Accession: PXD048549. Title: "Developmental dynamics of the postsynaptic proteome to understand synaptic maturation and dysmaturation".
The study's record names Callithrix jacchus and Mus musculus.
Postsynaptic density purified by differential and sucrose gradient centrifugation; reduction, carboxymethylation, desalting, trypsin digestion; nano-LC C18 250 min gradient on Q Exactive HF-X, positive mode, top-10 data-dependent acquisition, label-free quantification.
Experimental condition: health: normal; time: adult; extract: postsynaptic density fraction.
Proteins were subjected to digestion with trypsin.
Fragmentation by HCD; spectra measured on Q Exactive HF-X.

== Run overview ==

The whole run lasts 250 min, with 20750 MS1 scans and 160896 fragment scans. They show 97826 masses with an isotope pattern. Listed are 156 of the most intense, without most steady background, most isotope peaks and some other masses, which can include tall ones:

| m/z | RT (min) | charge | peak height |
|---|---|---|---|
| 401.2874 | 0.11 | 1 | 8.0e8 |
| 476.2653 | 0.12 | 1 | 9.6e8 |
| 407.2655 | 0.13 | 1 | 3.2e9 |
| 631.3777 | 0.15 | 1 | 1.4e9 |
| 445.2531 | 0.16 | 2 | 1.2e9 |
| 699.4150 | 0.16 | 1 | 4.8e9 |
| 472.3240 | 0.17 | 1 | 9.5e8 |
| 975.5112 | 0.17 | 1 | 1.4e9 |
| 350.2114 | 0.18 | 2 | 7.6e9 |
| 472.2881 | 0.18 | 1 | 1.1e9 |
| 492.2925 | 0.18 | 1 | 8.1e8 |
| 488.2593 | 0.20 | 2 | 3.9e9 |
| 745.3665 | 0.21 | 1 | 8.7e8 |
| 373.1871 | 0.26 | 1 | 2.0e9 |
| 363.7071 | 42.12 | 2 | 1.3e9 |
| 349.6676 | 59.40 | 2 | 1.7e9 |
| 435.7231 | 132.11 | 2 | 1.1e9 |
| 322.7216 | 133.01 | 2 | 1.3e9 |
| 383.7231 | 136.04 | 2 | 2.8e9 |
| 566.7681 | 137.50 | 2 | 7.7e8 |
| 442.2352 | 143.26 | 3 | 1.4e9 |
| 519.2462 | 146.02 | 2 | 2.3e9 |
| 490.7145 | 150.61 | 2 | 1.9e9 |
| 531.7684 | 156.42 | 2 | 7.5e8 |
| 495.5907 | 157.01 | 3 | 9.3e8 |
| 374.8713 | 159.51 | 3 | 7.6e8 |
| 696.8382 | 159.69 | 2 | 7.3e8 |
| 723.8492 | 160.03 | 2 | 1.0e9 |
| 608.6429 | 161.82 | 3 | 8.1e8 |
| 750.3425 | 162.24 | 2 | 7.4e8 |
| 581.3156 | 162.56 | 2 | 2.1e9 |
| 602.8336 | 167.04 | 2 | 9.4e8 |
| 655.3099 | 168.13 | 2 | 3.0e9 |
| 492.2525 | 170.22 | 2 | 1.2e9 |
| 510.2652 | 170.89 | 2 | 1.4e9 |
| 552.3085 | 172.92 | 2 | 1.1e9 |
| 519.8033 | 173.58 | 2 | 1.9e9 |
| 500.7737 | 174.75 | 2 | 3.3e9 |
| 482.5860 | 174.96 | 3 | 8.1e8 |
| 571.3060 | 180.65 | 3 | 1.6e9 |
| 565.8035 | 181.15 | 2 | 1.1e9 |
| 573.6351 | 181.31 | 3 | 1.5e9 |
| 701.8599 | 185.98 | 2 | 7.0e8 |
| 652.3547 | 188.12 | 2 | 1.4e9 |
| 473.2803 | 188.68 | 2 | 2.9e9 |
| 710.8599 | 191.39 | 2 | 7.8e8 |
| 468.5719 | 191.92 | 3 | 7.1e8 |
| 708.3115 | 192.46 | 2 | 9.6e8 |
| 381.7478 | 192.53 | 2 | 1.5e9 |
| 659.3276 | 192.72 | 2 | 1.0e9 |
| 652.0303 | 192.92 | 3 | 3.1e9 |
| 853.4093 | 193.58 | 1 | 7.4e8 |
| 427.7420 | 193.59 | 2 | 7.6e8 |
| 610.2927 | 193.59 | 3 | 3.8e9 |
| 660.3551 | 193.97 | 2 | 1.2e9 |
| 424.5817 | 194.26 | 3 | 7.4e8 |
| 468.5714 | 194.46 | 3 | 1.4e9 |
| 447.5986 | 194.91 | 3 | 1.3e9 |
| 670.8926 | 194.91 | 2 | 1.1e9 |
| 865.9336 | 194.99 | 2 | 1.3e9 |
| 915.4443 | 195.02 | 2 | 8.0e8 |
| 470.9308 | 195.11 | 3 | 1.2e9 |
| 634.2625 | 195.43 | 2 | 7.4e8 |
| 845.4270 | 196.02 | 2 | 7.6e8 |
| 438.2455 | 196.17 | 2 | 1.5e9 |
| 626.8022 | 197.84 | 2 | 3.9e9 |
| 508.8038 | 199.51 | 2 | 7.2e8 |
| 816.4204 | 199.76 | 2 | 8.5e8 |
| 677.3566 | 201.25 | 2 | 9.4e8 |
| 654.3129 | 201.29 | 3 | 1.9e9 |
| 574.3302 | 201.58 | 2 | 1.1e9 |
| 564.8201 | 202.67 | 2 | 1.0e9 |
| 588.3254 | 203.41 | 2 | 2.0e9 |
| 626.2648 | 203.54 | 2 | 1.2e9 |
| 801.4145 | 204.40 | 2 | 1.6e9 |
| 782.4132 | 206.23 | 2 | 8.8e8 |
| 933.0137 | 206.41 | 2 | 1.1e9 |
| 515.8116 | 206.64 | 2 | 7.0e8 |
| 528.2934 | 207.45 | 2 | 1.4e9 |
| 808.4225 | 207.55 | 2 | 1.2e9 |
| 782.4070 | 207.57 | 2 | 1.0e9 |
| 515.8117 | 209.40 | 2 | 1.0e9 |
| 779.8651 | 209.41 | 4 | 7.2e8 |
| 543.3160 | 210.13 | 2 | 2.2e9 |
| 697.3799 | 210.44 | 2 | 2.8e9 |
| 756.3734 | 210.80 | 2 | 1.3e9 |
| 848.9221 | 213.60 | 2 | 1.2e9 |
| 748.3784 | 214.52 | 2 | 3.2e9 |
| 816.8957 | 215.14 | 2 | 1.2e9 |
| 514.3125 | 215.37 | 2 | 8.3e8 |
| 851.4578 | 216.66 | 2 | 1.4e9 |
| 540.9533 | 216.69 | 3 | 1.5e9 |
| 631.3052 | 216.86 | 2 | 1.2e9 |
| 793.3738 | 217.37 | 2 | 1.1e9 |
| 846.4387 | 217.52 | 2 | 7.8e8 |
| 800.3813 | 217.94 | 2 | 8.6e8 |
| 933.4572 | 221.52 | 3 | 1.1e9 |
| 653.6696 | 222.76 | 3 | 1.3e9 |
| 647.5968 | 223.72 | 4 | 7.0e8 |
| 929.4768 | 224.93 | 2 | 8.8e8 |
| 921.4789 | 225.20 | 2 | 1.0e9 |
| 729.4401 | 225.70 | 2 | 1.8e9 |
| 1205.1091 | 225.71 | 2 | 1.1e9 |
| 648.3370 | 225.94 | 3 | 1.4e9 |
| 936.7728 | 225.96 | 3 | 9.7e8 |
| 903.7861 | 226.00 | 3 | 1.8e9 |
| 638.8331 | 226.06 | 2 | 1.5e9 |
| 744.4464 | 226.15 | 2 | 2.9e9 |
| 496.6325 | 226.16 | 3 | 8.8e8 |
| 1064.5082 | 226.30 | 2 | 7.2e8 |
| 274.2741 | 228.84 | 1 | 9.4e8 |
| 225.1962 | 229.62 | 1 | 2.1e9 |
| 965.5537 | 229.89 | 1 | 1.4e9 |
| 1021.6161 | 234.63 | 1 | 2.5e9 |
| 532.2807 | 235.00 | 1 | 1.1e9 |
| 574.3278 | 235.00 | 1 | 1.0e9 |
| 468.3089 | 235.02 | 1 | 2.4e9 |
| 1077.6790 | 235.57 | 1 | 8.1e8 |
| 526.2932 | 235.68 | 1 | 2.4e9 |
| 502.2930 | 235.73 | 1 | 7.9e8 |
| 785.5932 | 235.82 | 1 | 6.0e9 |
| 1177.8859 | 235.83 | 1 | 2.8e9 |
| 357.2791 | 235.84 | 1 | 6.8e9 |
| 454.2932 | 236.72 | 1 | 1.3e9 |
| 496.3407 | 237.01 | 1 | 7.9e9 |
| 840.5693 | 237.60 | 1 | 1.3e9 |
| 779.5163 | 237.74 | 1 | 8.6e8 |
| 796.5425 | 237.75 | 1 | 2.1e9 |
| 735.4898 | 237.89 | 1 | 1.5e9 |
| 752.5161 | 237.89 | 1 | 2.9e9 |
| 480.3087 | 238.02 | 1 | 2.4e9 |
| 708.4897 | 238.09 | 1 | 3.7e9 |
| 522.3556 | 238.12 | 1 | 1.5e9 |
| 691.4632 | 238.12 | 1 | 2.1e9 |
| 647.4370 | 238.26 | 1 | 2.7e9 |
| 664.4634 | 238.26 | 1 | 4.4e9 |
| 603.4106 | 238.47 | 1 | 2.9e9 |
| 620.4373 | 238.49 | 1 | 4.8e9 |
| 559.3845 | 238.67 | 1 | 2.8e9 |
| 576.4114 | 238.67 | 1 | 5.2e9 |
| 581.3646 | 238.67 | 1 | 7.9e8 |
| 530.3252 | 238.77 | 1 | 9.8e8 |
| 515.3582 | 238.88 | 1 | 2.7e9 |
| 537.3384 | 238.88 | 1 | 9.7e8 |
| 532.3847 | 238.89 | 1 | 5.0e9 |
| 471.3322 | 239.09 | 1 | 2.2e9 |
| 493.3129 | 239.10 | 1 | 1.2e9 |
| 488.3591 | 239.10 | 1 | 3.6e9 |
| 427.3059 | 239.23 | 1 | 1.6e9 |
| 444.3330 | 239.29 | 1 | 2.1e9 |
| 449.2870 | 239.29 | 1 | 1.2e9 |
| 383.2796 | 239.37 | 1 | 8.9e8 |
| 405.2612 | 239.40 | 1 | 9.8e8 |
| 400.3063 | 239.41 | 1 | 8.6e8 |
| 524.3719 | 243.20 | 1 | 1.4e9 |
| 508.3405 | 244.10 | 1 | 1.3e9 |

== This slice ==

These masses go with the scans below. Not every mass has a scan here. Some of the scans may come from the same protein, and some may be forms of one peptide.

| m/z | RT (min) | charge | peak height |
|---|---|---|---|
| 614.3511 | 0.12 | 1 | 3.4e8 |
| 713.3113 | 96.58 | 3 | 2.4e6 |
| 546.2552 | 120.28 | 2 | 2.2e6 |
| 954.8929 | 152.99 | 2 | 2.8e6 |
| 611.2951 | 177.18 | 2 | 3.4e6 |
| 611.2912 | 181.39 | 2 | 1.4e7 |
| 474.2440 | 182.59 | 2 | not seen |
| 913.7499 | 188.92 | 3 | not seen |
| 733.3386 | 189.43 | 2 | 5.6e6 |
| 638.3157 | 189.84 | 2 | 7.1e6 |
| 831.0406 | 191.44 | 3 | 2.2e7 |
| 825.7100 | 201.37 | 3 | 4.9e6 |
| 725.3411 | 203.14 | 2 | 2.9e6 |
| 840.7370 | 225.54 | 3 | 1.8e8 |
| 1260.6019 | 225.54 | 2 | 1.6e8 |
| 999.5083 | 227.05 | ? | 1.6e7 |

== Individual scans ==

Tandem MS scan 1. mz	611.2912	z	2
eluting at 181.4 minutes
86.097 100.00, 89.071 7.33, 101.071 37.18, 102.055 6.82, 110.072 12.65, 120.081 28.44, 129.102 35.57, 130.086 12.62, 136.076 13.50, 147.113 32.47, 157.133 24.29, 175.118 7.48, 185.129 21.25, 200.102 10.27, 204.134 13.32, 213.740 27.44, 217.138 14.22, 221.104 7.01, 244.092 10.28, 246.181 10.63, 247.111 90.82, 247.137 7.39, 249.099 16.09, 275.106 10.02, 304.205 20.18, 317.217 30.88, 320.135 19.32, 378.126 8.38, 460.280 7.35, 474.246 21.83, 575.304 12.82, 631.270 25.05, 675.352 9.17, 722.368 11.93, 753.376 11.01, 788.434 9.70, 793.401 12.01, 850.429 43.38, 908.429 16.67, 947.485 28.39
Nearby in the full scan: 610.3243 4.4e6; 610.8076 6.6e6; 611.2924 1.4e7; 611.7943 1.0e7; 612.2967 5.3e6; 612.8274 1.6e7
Peaks accounted for:
m/z 86.10: imm(L/I)
m/z 129.10: y1-18
m/z 130.09: y1-17
m/z 136.08: imm(Y)
m/z 147.11: y1
m/z 204.13: y2
m/z 247.11: a2
m/z 275.11: b2
m/z 317.22: y3
m/z 474.25: y9^2
m/z 631.27: internal PPSYAD
m/z 753.38: y7
m/z 850.43: y8
m/z 947.49: y9
Likeliest peptide: C[Carboxymethyl]IPPSYADLGK
Chance of being right: 0.99
Protein: Non-selective voltage-gated ion channel VDAC2 (VDAC2, U3BRF6)

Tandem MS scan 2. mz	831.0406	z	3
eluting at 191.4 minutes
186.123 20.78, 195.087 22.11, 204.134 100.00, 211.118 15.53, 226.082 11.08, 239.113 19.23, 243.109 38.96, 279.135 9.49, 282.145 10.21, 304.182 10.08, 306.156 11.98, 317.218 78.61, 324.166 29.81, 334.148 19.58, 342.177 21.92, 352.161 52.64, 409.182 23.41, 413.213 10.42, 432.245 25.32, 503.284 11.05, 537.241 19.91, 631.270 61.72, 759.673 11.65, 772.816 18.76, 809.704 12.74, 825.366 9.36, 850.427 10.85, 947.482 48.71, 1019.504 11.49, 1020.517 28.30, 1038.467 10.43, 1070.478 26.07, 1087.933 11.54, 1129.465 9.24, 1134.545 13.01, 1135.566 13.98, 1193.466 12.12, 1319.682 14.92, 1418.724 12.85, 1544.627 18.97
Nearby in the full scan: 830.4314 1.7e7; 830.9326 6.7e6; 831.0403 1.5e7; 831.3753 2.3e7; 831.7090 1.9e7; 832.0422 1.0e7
Relative to scan 1, this peptide measures about 1269.53 Da heavier. Shared peaks include that scan's y2, y3, y8 and y9. Shifted by that mass: that scan's b2 to 1544.63 (b13 here).
Peaks accounted for:
m/z 186.12: y2-18
m/z 195.09: internal HG
m/z 204.13: y2
m/z 211.12: internal TH-28
m/z 239.11: internal TH
m/z 282.15: internal PPS
m/z 317.22: y3
m/z 324.17: a3
m/z 334.15: b3-18
m/z 352.16: b3
m/z 409.18: b4
m/z 432.25: y4
m/z 503.28: y5
m/z 537.24: b5
m/z 631.27: internal PPSYAD
m/z 759.67: y20^3
m/z 772.82: b13^2
m/z 809.70: p-64^3
m/z 825.37: p-17^3
m/z 850.43: y8
m/z 947.48: y9
m/z 1070.48: y19^2
m/z 1544.63: b13
Likeliest peptide: [Acetyl]-ATHGQTC[Carboxymethyl]ARPM[Oxidation]C[Carboxymethyl]IPPSYADLGK
Chance of being right: 0.90
Protein: Non-selective voltage-gated ion channel VDAC2 (VDAC2, U3BRF6)

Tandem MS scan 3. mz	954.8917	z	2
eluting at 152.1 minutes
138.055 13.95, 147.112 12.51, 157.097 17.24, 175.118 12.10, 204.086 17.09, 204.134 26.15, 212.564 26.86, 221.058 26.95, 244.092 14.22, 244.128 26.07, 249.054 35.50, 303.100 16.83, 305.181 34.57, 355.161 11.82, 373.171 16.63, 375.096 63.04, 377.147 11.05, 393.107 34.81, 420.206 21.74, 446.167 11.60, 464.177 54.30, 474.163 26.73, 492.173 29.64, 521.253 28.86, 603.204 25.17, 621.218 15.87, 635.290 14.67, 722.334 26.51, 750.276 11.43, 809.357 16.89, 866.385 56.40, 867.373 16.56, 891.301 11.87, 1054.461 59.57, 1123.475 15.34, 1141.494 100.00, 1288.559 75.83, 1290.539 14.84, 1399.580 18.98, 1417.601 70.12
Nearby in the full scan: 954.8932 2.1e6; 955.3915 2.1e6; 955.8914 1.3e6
Peaks accounted for:
m/z 147.11: y1
m/z 157.10: internal GV
m/z 204.13: y2
m/z 221.06: a2
m/z 244.13: internal SGV
m/z 249.05: b2
m/z 305.18: y3
m/z 373.17: internal SGVE
m/z 375.10: b4-18
m/z 393.11: b4
m/z 420.21: y4
m/z 464.18: a5
m/z 474.16: b5-18
m/z 492.17: b5
m/z 521.25: y5
m/z 603.20: b6-18
m/z 621.22: b6
m/z 635.29: y6
m/z 722.33: y7
m/z 750.28: b7-18
m/z 809.36: y8
m/z 866.39: y9
m/z 1054.46: y11
m/z 1123.48: y12-18
m/z 1141.49: y12
m/z 1288.56: y13
m/z 1399.58: y14-18
m/z 1417.60: y14
Likeliest peptide: SC[Carboxymethyl]SGVEFSTSGSSNTDTGK
Chance of being right: 0.99
Protein: Non-selective voltage-gated ion channel VDAC2 (VDAC2, U3BRF6)

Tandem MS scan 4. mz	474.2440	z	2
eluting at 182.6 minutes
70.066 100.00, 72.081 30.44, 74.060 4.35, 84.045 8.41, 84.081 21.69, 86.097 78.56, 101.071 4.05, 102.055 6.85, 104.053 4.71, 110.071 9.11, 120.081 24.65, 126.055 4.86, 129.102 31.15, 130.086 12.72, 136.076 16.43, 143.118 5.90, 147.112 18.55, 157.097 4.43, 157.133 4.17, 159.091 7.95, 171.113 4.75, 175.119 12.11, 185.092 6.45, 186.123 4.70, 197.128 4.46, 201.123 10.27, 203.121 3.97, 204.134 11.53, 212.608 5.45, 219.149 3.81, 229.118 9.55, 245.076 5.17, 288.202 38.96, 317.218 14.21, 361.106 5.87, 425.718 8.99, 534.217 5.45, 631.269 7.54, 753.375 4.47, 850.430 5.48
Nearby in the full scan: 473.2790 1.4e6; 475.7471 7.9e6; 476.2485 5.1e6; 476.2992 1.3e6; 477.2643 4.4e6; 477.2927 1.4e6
Compared with scan 1, this peptide measures about 274.09 Da lighter. Recurring here: that scan's y1, y2, y3, y7 and y8.
Peaks accounted for:
m/z 70.07: imm(P)
m/z 84.08: imm(K-17)
m/z 86.10: imm(L/I)
m/z 129.10: y1-18
m/z 130.09: y1-17
m/z 136.08: imm(Y)
m/z 143.12: internal LG-28
m/z 147.11: y1
m/z 157.10: internal PS-28
m/z 171.11: internal LG
m/z 185.09: internal PS
m/z 186.12: y2-18
m/z 201.12: internal DL-28
m/z 204.13: y2
m/z 229.12: internal DL
m/z 317.22: y3
m/z 425.72: y8^2
m/z 534.22: internal PSYAD
m/z 631.27: b6
m/z 753.38: y7
m/z 850.43: y8
Likeliest peptide: PPSYADLGK
Chance of being right: 0.99
Protein: Non-selective voltage-gated ion channel VDAC2 (VDAC2, U3BRF6)

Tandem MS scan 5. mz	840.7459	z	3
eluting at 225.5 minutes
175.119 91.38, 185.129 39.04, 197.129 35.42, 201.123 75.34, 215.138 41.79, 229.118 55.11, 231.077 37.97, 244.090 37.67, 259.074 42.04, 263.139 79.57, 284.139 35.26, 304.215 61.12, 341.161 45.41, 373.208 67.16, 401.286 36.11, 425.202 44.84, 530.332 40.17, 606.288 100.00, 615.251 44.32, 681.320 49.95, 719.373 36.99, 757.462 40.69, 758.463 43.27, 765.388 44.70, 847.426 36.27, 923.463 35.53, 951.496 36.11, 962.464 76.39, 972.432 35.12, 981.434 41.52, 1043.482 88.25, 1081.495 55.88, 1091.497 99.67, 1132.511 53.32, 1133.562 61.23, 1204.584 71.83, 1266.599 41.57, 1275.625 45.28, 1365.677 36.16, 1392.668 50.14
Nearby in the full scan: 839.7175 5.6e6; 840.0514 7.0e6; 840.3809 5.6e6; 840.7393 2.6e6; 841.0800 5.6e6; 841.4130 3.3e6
Peaks accounted for:
m/z 373.21: internal TLGT
m/z 606.29: y5
m/z 719.37: y6
m/z 847.43: y7
m/z 962.46: y8
m/z 1091.50: y9
m/z 1204.58: y10
m/z 1275.63: y11
Likeliest peptide: WNTDNTLGTEIAIEDQIC[Carboxymethyl]QGLK
Chance of being right: 0.90
Protein: Non-selective voltage-gated ion channel VDAC2 (VDAC2, U3BRF6)

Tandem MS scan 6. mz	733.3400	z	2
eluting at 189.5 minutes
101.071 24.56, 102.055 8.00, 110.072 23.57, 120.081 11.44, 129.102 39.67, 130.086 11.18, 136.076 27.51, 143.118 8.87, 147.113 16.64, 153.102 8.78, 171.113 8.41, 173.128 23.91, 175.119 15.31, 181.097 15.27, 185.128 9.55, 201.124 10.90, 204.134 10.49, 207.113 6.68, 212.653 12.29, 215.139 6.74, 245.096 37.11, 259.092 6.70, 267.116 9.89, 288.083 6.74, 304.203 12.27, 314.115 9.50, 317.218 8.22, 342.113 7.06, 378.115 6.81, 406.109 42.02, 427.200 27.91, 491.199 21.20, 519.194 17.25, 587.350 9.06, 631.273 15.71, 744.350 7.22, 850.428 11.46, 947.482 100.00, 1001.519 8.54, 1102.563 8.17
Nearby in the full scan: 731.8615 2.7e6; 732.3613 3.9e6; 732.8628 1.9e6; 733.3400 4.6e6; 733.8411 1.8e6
Compared with scan 1, this peptide measures about 244.10 Da heavier. Recurring here: scan 1's y1, y2, y3, y8 and y9. Shifted by that mass: that scan's b2 to 519.19 (b4 here).
Peaks accounted for:
m/z 129.10: y1-18
m/z 130.09: y1-17
m/z 136.08: imm(Y)
m/z 143.12: internal LG-28
m/z 147.11: y1
m/z 171.11: internal LG
m/z 181.10: b2-64
m/z 204.13: y2
m/z 245.10: b2
m/z 317.22: y3
m/z 342.11: b3-64
m/z 378.12: a3
m/z 406.11: b3
m/z 491.20: a4
m/z 519.19: b4
m/z 631.27: internal PPSYAD
m/z 850.43: y8
m/z 947.48: y9
Likeliest peptide: PM[Oxidation]C[Carboxymethyl]IPPSYADLGK
Chance of being right: 0.99
Protein: Non-selective voltage-gated ion channel VDAC2 (VDAC2, U3BRF6)

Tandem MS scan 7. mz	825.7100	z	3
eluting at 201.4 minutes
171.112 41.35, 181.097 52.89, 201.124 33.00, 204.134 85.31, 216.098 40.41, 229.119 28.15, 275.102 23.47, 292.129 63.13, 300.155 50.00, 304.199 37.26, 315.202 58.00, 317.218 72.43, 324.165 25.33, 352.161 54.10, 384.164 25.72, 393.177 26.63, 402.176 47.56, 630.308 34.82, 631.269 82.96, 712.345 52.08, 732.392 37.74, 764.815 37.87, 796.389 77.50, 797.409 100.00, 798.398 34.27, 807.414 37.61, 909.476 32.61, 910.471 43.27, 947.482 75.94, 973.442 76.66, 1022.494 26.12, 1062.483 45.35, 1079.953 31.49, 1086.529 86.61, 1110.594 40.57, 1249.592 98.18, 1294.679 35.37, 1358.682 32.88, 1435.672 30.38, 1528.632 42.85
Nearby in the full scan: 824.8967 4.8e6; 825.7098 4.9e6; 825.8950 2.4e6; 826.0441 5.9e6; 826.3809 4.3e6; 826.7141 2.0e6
Relative to scan 2, this peptide measures about 15.99 Da lighter. The peaks in common include scan 2's b3, y2, y3 and y9. Moved by the same mass, divided by the ion's charge: that scan's b13 to 1528.63, b13^2 to 764.82, y19^2 to 1062.48.
Peaks accounted for:
m/z 204.13: y2
m/z 300.16: internal ADL
m/z 317.22: y3
m/z 324.17: a3
m/z 352.16: b3
m/z 631.27: internal PPSYAD
m/z 764.82: b13^2
m/z 947.48: y9
m/z 1062.48: y19^2
m/z 1079.95: b19^2
m/z 1528.63: b13
Likeliest peptide: [Acetyl]-ATHGQTC[Carboxymethyl]ARPMC[Carboxymethyl]IPPSYADLGK
Chance of being right: 0.60
Alternatives: other (0.40)
Protein: Non-selective voltage-gated ion channel VDAC2 (VDAC2, U3BRF6), if the peptide is right

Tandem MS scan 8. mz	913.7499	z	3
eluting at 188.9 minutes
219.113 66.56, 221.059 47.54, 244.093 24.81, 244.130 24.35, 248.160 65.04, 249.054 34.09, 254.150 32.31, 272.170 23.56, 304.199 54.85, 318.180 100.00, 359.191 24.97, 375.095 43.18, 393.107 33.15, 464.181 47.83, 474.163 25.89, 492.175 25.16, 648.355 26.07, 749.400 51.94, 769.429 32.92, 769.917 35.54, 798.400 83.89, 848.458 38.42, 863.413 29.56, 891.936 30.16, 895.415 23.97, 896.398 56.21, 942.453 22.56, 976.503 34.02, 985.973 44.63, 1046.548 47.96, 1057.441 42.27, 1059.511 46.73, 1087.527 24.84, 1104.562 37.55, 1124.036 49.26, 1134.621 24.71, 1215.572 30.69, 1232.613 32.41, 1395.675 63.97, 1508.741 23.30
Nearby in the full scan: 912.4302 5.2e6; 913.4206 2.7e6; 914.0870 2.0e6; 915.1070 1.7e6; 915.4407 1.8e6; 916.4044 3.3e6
Peaks accounted for:
m/z 221.06: a2
m/z 244.13: internal SGV
m/z 248.16: y2
m/z 249.05: b2
m/z 359.19: y3-18
m/z 375.10: b4-18
m/z 393.11: b4
m/z 464.18: a5
m/z 474.16: b5-18
m/z 492.18: b5
m/z 648.36: y6
m/z 749.40: y7
m/z 891.94: y18^2
m/z 942.45: y19^2
m/z 985.97: y20^2
m/z 1059.51: y21^2
m/z 1124.04: y22^2
Likeliest peptide: SC[Carboxymethyl]SGVEFSTSGSSNTDTGKVTGTLETK picked at isotope +1
Chance of being right: 0.90
Protein: Non-selective voltage-gated ion channel VDAC2 (VDAC2, U3BRF6)

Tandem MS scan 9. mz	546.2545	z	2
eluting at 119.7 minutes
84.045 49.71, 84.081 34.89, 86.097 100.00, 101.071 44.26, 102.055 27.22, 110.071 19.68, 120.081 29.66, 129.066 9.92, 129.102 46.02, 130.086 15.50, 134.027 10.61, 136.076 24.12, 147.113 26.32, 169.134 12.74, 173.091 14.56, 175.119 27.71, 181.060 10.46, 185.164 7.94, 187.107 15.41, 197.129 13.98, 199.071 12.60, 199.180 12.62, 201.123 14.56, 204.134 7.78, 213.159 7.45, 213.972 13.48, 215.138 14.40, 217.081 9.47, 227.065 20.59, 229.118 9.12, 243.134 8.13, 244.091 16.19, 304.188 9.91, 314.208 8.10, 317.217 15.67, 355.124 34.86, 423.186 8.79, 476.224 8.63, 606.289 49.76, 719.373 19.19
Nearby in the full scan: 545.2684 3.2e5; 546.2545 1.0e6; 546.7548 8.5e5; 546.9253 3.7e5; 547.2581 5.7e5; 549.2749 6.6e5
Peaks accounted for:
m/z 84.05: imm(E-18)
m/z 84.08: imm(K-17)
m/z 86.10: imm(L/I)
m/z 101.07: imm(Q)
m/z 102.06: a1
m/z 129.10: y1-18
m/z 130.09: y1-17
m/z 147.11: y1
m/z 217.08: a2
m/z 227.07: b2-18
m/z 317.22: y3
m/z 355.12: b3-18
m/z 606.29: y5
m/z 719.37: y6
Likeliest peptide: EDQIC[Carboxymethyl]QGLK
Chance of being right: 0.99
Protein: Non-selective voltage-gated ion channel VDAC2 (VDAC2, U3BRF6)

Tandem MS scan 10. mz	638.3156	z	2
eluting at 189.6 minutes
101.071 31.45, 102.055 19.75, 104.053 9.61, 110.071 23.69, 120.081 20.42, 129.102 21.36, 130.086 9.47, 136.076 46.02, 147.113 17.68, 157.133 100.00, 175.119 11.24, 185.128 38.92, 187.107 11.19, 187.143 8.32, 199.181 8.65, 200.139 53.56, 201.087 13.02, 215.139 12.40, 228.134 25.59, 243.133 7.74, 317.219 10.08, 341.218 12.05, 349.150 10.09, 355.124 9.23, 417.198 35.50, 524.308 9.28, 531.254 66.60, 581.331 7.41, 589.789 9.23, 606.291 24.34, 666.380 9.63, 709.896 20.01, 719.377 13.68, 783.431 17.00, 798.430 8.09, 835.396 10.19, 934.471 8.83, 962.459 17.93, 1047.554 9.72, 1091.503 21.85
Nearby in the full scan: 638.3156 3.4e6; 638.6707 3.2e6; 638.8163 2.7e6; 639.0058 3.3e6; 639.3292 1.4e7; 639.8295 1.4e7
Relative to scan 9, the neutral mass is about 184.12 Da heavier. Recurring here: that scan's y1, y3, y5 and y6.
Peaks accounted for:
m/z 101.07: imm(Q)
m/z 102.06: imm(E)
m/z 129.10: y1-18
m/z 130.09: y1-17
m/z 147.11: y1
m/z 157.13: a2
m/z 185.13: b2
m/z 317.22: y3
m/z 606.29: y5
m/z 719.38: y6
m/z 962.46: y8
m/z 1091.50: y9
Likeliest peptide: AIEDQIC[Carboxymethyl]QGLK
Chance of being right: 0.99
Protein: Non-selective voltage-gated ion channel VDAC2 (VDAC2, U3BRF6)

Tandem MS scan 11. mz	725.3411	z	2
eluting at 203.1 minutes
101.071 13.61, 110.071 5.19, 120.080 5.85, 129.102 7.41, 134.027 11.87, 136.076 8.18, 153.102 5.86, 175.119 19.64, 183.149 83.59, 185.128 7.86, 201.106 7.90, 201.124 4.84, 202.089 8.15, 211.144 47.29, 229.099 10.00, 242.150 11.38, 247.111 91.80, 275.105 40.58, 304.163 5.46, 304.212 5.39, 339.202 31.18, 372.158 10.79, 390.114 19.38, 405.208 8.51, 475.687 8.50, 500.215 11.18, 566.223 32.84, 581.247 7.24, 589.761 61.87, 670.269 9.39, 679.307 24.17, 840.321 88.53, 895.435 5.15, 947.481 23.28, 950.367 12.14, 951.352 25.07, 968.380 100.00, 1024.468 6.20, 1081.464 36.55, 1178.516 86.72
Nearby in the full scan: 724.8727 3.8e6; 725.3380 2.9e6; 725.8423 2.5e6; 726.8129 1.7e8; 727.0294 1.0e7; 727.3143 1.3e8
Peaks accounted for:
m/z 101.07: imm(Q)
m/z 175.12: y1
m/z 183.15: internal LP-28
m/z 211.14: internal LP
m/z 475.69: y8-18^2
m/z 500.22: internal PLQC[Carboxymethyl]
m/z 581.25: y10-17^2
m/z 589.76: y10^2
m/z 679.31: y6
m/z 840.32: y7
m/z 950.37: y8-18
m/z 951.35: y8-17
m/z 968.38: y8
m/z 1081.46: y9
m/z 1178.52: y10
Likeliest peptide: ASLPLQC[Carboxymethyl]AM[Oxidation]AQSR
Chance of being right: 0.90

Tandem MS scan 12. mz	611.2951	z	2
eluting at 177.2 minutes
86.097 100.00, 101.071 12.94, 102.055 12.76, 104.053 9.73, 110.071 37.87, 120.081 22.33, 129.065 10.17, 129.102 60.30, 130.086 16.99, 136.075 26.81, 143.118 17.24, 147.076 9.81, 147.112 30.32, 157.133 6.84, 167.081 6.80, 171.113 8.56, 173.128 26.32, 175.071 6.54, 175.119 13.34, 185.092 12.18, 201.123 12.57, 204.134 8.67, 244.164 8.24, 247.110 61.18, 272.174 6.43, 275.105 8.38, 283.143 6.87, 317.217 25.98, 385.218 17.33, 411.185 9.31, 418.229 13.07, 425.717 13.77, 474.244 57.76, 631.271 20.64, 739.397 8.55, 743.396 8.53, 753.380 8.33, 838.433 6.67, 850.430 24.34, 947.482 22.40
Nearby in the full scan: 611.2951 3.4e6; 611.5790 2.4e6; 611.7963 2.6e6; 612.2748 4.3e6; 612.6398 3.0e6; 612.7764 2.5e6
Same precursor as scan 1, but 4 min earlier. The peaks in common include that scan's b2, y1, y2, y3, y7, y8, y9 and y9^2.
Peaks accounted for:
m/z 86.10: imm(L/I)
m/z 129.10: y1-18
m/z 130.09: y1-17
m/z 136.08: imm(Y)
m/z 143.12: internal LG-28
m/z 147.11: y1
m/z 167.08: internal PS-18
m/z 171.11: internal LG
m/z 185.09: internal PS
m/z 204.13: y2
m/z 247.11: a2
m/z 275.11: b2
m/z 317.22: y3
m/z 425.72: y8^2
m/z 474.24: y9^2
m/z 631.27: internal PPSYAD
m/z 753.38: y7
m/z 850.43: y8
m/z 947.48: y9
Likeliest peptide: C[Carboxymethyl]IPPSYADLGK
Chance of being right: 0.99
Protein: Non-selective voltage-gated ion channel VDAC2 (VDAC2, U3BRF6)

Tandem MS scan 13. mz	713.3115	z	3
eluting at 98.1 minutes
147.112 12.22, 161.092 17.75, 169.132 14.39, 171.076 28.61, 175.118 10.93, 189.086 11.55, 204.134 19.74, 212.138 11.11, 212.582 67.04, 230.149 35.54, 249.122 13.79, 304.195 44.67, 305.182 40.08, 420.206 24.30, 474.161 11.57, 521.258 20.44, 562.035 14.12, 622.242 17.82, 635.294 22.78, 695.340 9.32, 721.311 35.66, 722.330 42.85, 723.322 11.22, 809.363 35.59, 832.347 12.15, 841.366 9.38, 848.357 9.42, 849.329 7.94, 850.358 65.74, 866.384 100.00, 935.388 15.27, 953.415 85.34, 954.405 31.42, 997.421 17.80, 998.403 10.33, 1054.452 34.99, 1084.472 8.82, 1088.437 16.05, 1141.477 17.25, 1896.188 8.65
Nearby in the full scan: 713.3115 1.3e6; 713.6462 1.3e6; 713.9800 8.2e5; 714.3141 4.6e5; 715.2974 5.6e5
Relative to scan 3, the neutral mass is about 229.14 Da heavier. Recurring here: that scan's y4, y5, y6, y7, y8, y9, y11 and y12. Moved by the same mass: that scan's b4 to 622.24 (b6 here), b5 to 721.31 (b7 here), b6 to 850.36 (b8 here).
Peaks accounted for:
m/z 147.11: y1
m/z 161.09: internal ST-28
m/z 171.08: internal ST-18
m/z 189.09: internal ST
m/z 204.13: y2
m/z 212.14: b2-18
m/z 230.15: b2
m/z 305.18: y3
m/z 420.21: y4
m/z 521.26: y5
m/z 622.24: b6
m/z 635.29: y6
m/z 721.31: b7
m/z 722.33: y7
m/z 809.36: y8
m/z 832.35: b8-18
m/z 850.36: b8
m/z 866.38: y9
m/z 935.39: y10-18
m/z 953.42: y10
m/z 997.42: b9
m/z 1054.45: y11
m/z 1084.47: b10
m/z 1141.48: y12
Likeliest peptide: TKSC[Carboxymethyl]SGVEFSTSGSSNTDTGK
Chance of being right: 0.99
Protein: Non-selective voltage-gated ion channel VDAC2 (VDAC2, U3BRF6)

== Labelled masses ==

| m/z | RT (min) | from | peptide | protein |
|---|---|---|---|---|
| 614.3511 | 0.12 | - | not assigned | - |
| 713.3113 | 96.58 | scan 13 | TKSC[Carboxymethyl]SGVEFSTSGSSNTDTGK | VDAC2 |
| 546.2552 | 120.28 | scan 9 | EDQIC[Carboxymethyl]QGLK | VDAC2 |
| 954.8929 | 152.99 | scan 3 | SC[Carboxymethyl]SGVEFSTSGSSNTDTGK | VDAC2 |
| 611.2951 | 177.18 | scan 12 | C[Carboxymethyl]IPPSYADLGK | VDAC2 |
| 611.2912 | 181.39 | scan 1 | C[Carboxymethyl]IPPSYADLGK | VDAC2 |
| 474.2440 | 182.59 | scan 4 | PPSYADLGK | VDAC2 |
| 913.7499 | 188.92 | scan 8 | SC[Carboxymethyl]SGVEFSTSGSSNTDTGKVTGTLETK picked at isotope +1 | VDAC2 |
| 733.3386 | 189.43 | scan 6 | PM[Oxidation]C[Carboxymethyl]IPPSYADLGK | VDAC2 |
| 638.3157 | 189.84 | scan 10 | AIEDQIC[Carboxymethyl]QGLK | VDAC2 |
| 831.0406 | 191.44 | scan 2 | [Acetyl]-ATHGQTC[Carboxymethyl]ARPM[Oxidation]C[Carboxymethyl]IPPSYADLGK | VDAC2 |
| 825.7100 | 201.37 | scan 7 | [Acetyl]-ATHGQTC[Carboxymethyl]ARPMC[Carboxymethyl]IPPSYADLGK (uncertain) | VDAC2, if the peptide is right |
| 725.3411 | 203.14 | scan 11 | ASLPLQC[Carboxymethyl]AM[Oxidation]AQSR | - |
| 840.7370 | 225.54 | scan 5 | WNTDNTLGTEIAIEDQIC[Carboxymethyl]QGLK | VDAC2 |
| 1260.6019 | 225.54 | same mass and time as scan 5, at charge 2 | WNTDNTLGTEIAIEDQIC[Carboxymethyl]QGLK | VDAC2 |
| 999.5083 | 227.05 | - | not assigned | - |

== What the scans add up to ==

- Scans 1, 2, 3, 4, 5, 6, 8, 9, 10, 12 and 13: 10 peptides of Non-selective voltage-gated ion channel VDAC2 (VDAC2, U3BRF6). These scans cover residues 2-23, 44-72 and 86-107 of its 294 residues. Scan 7 may belong here too.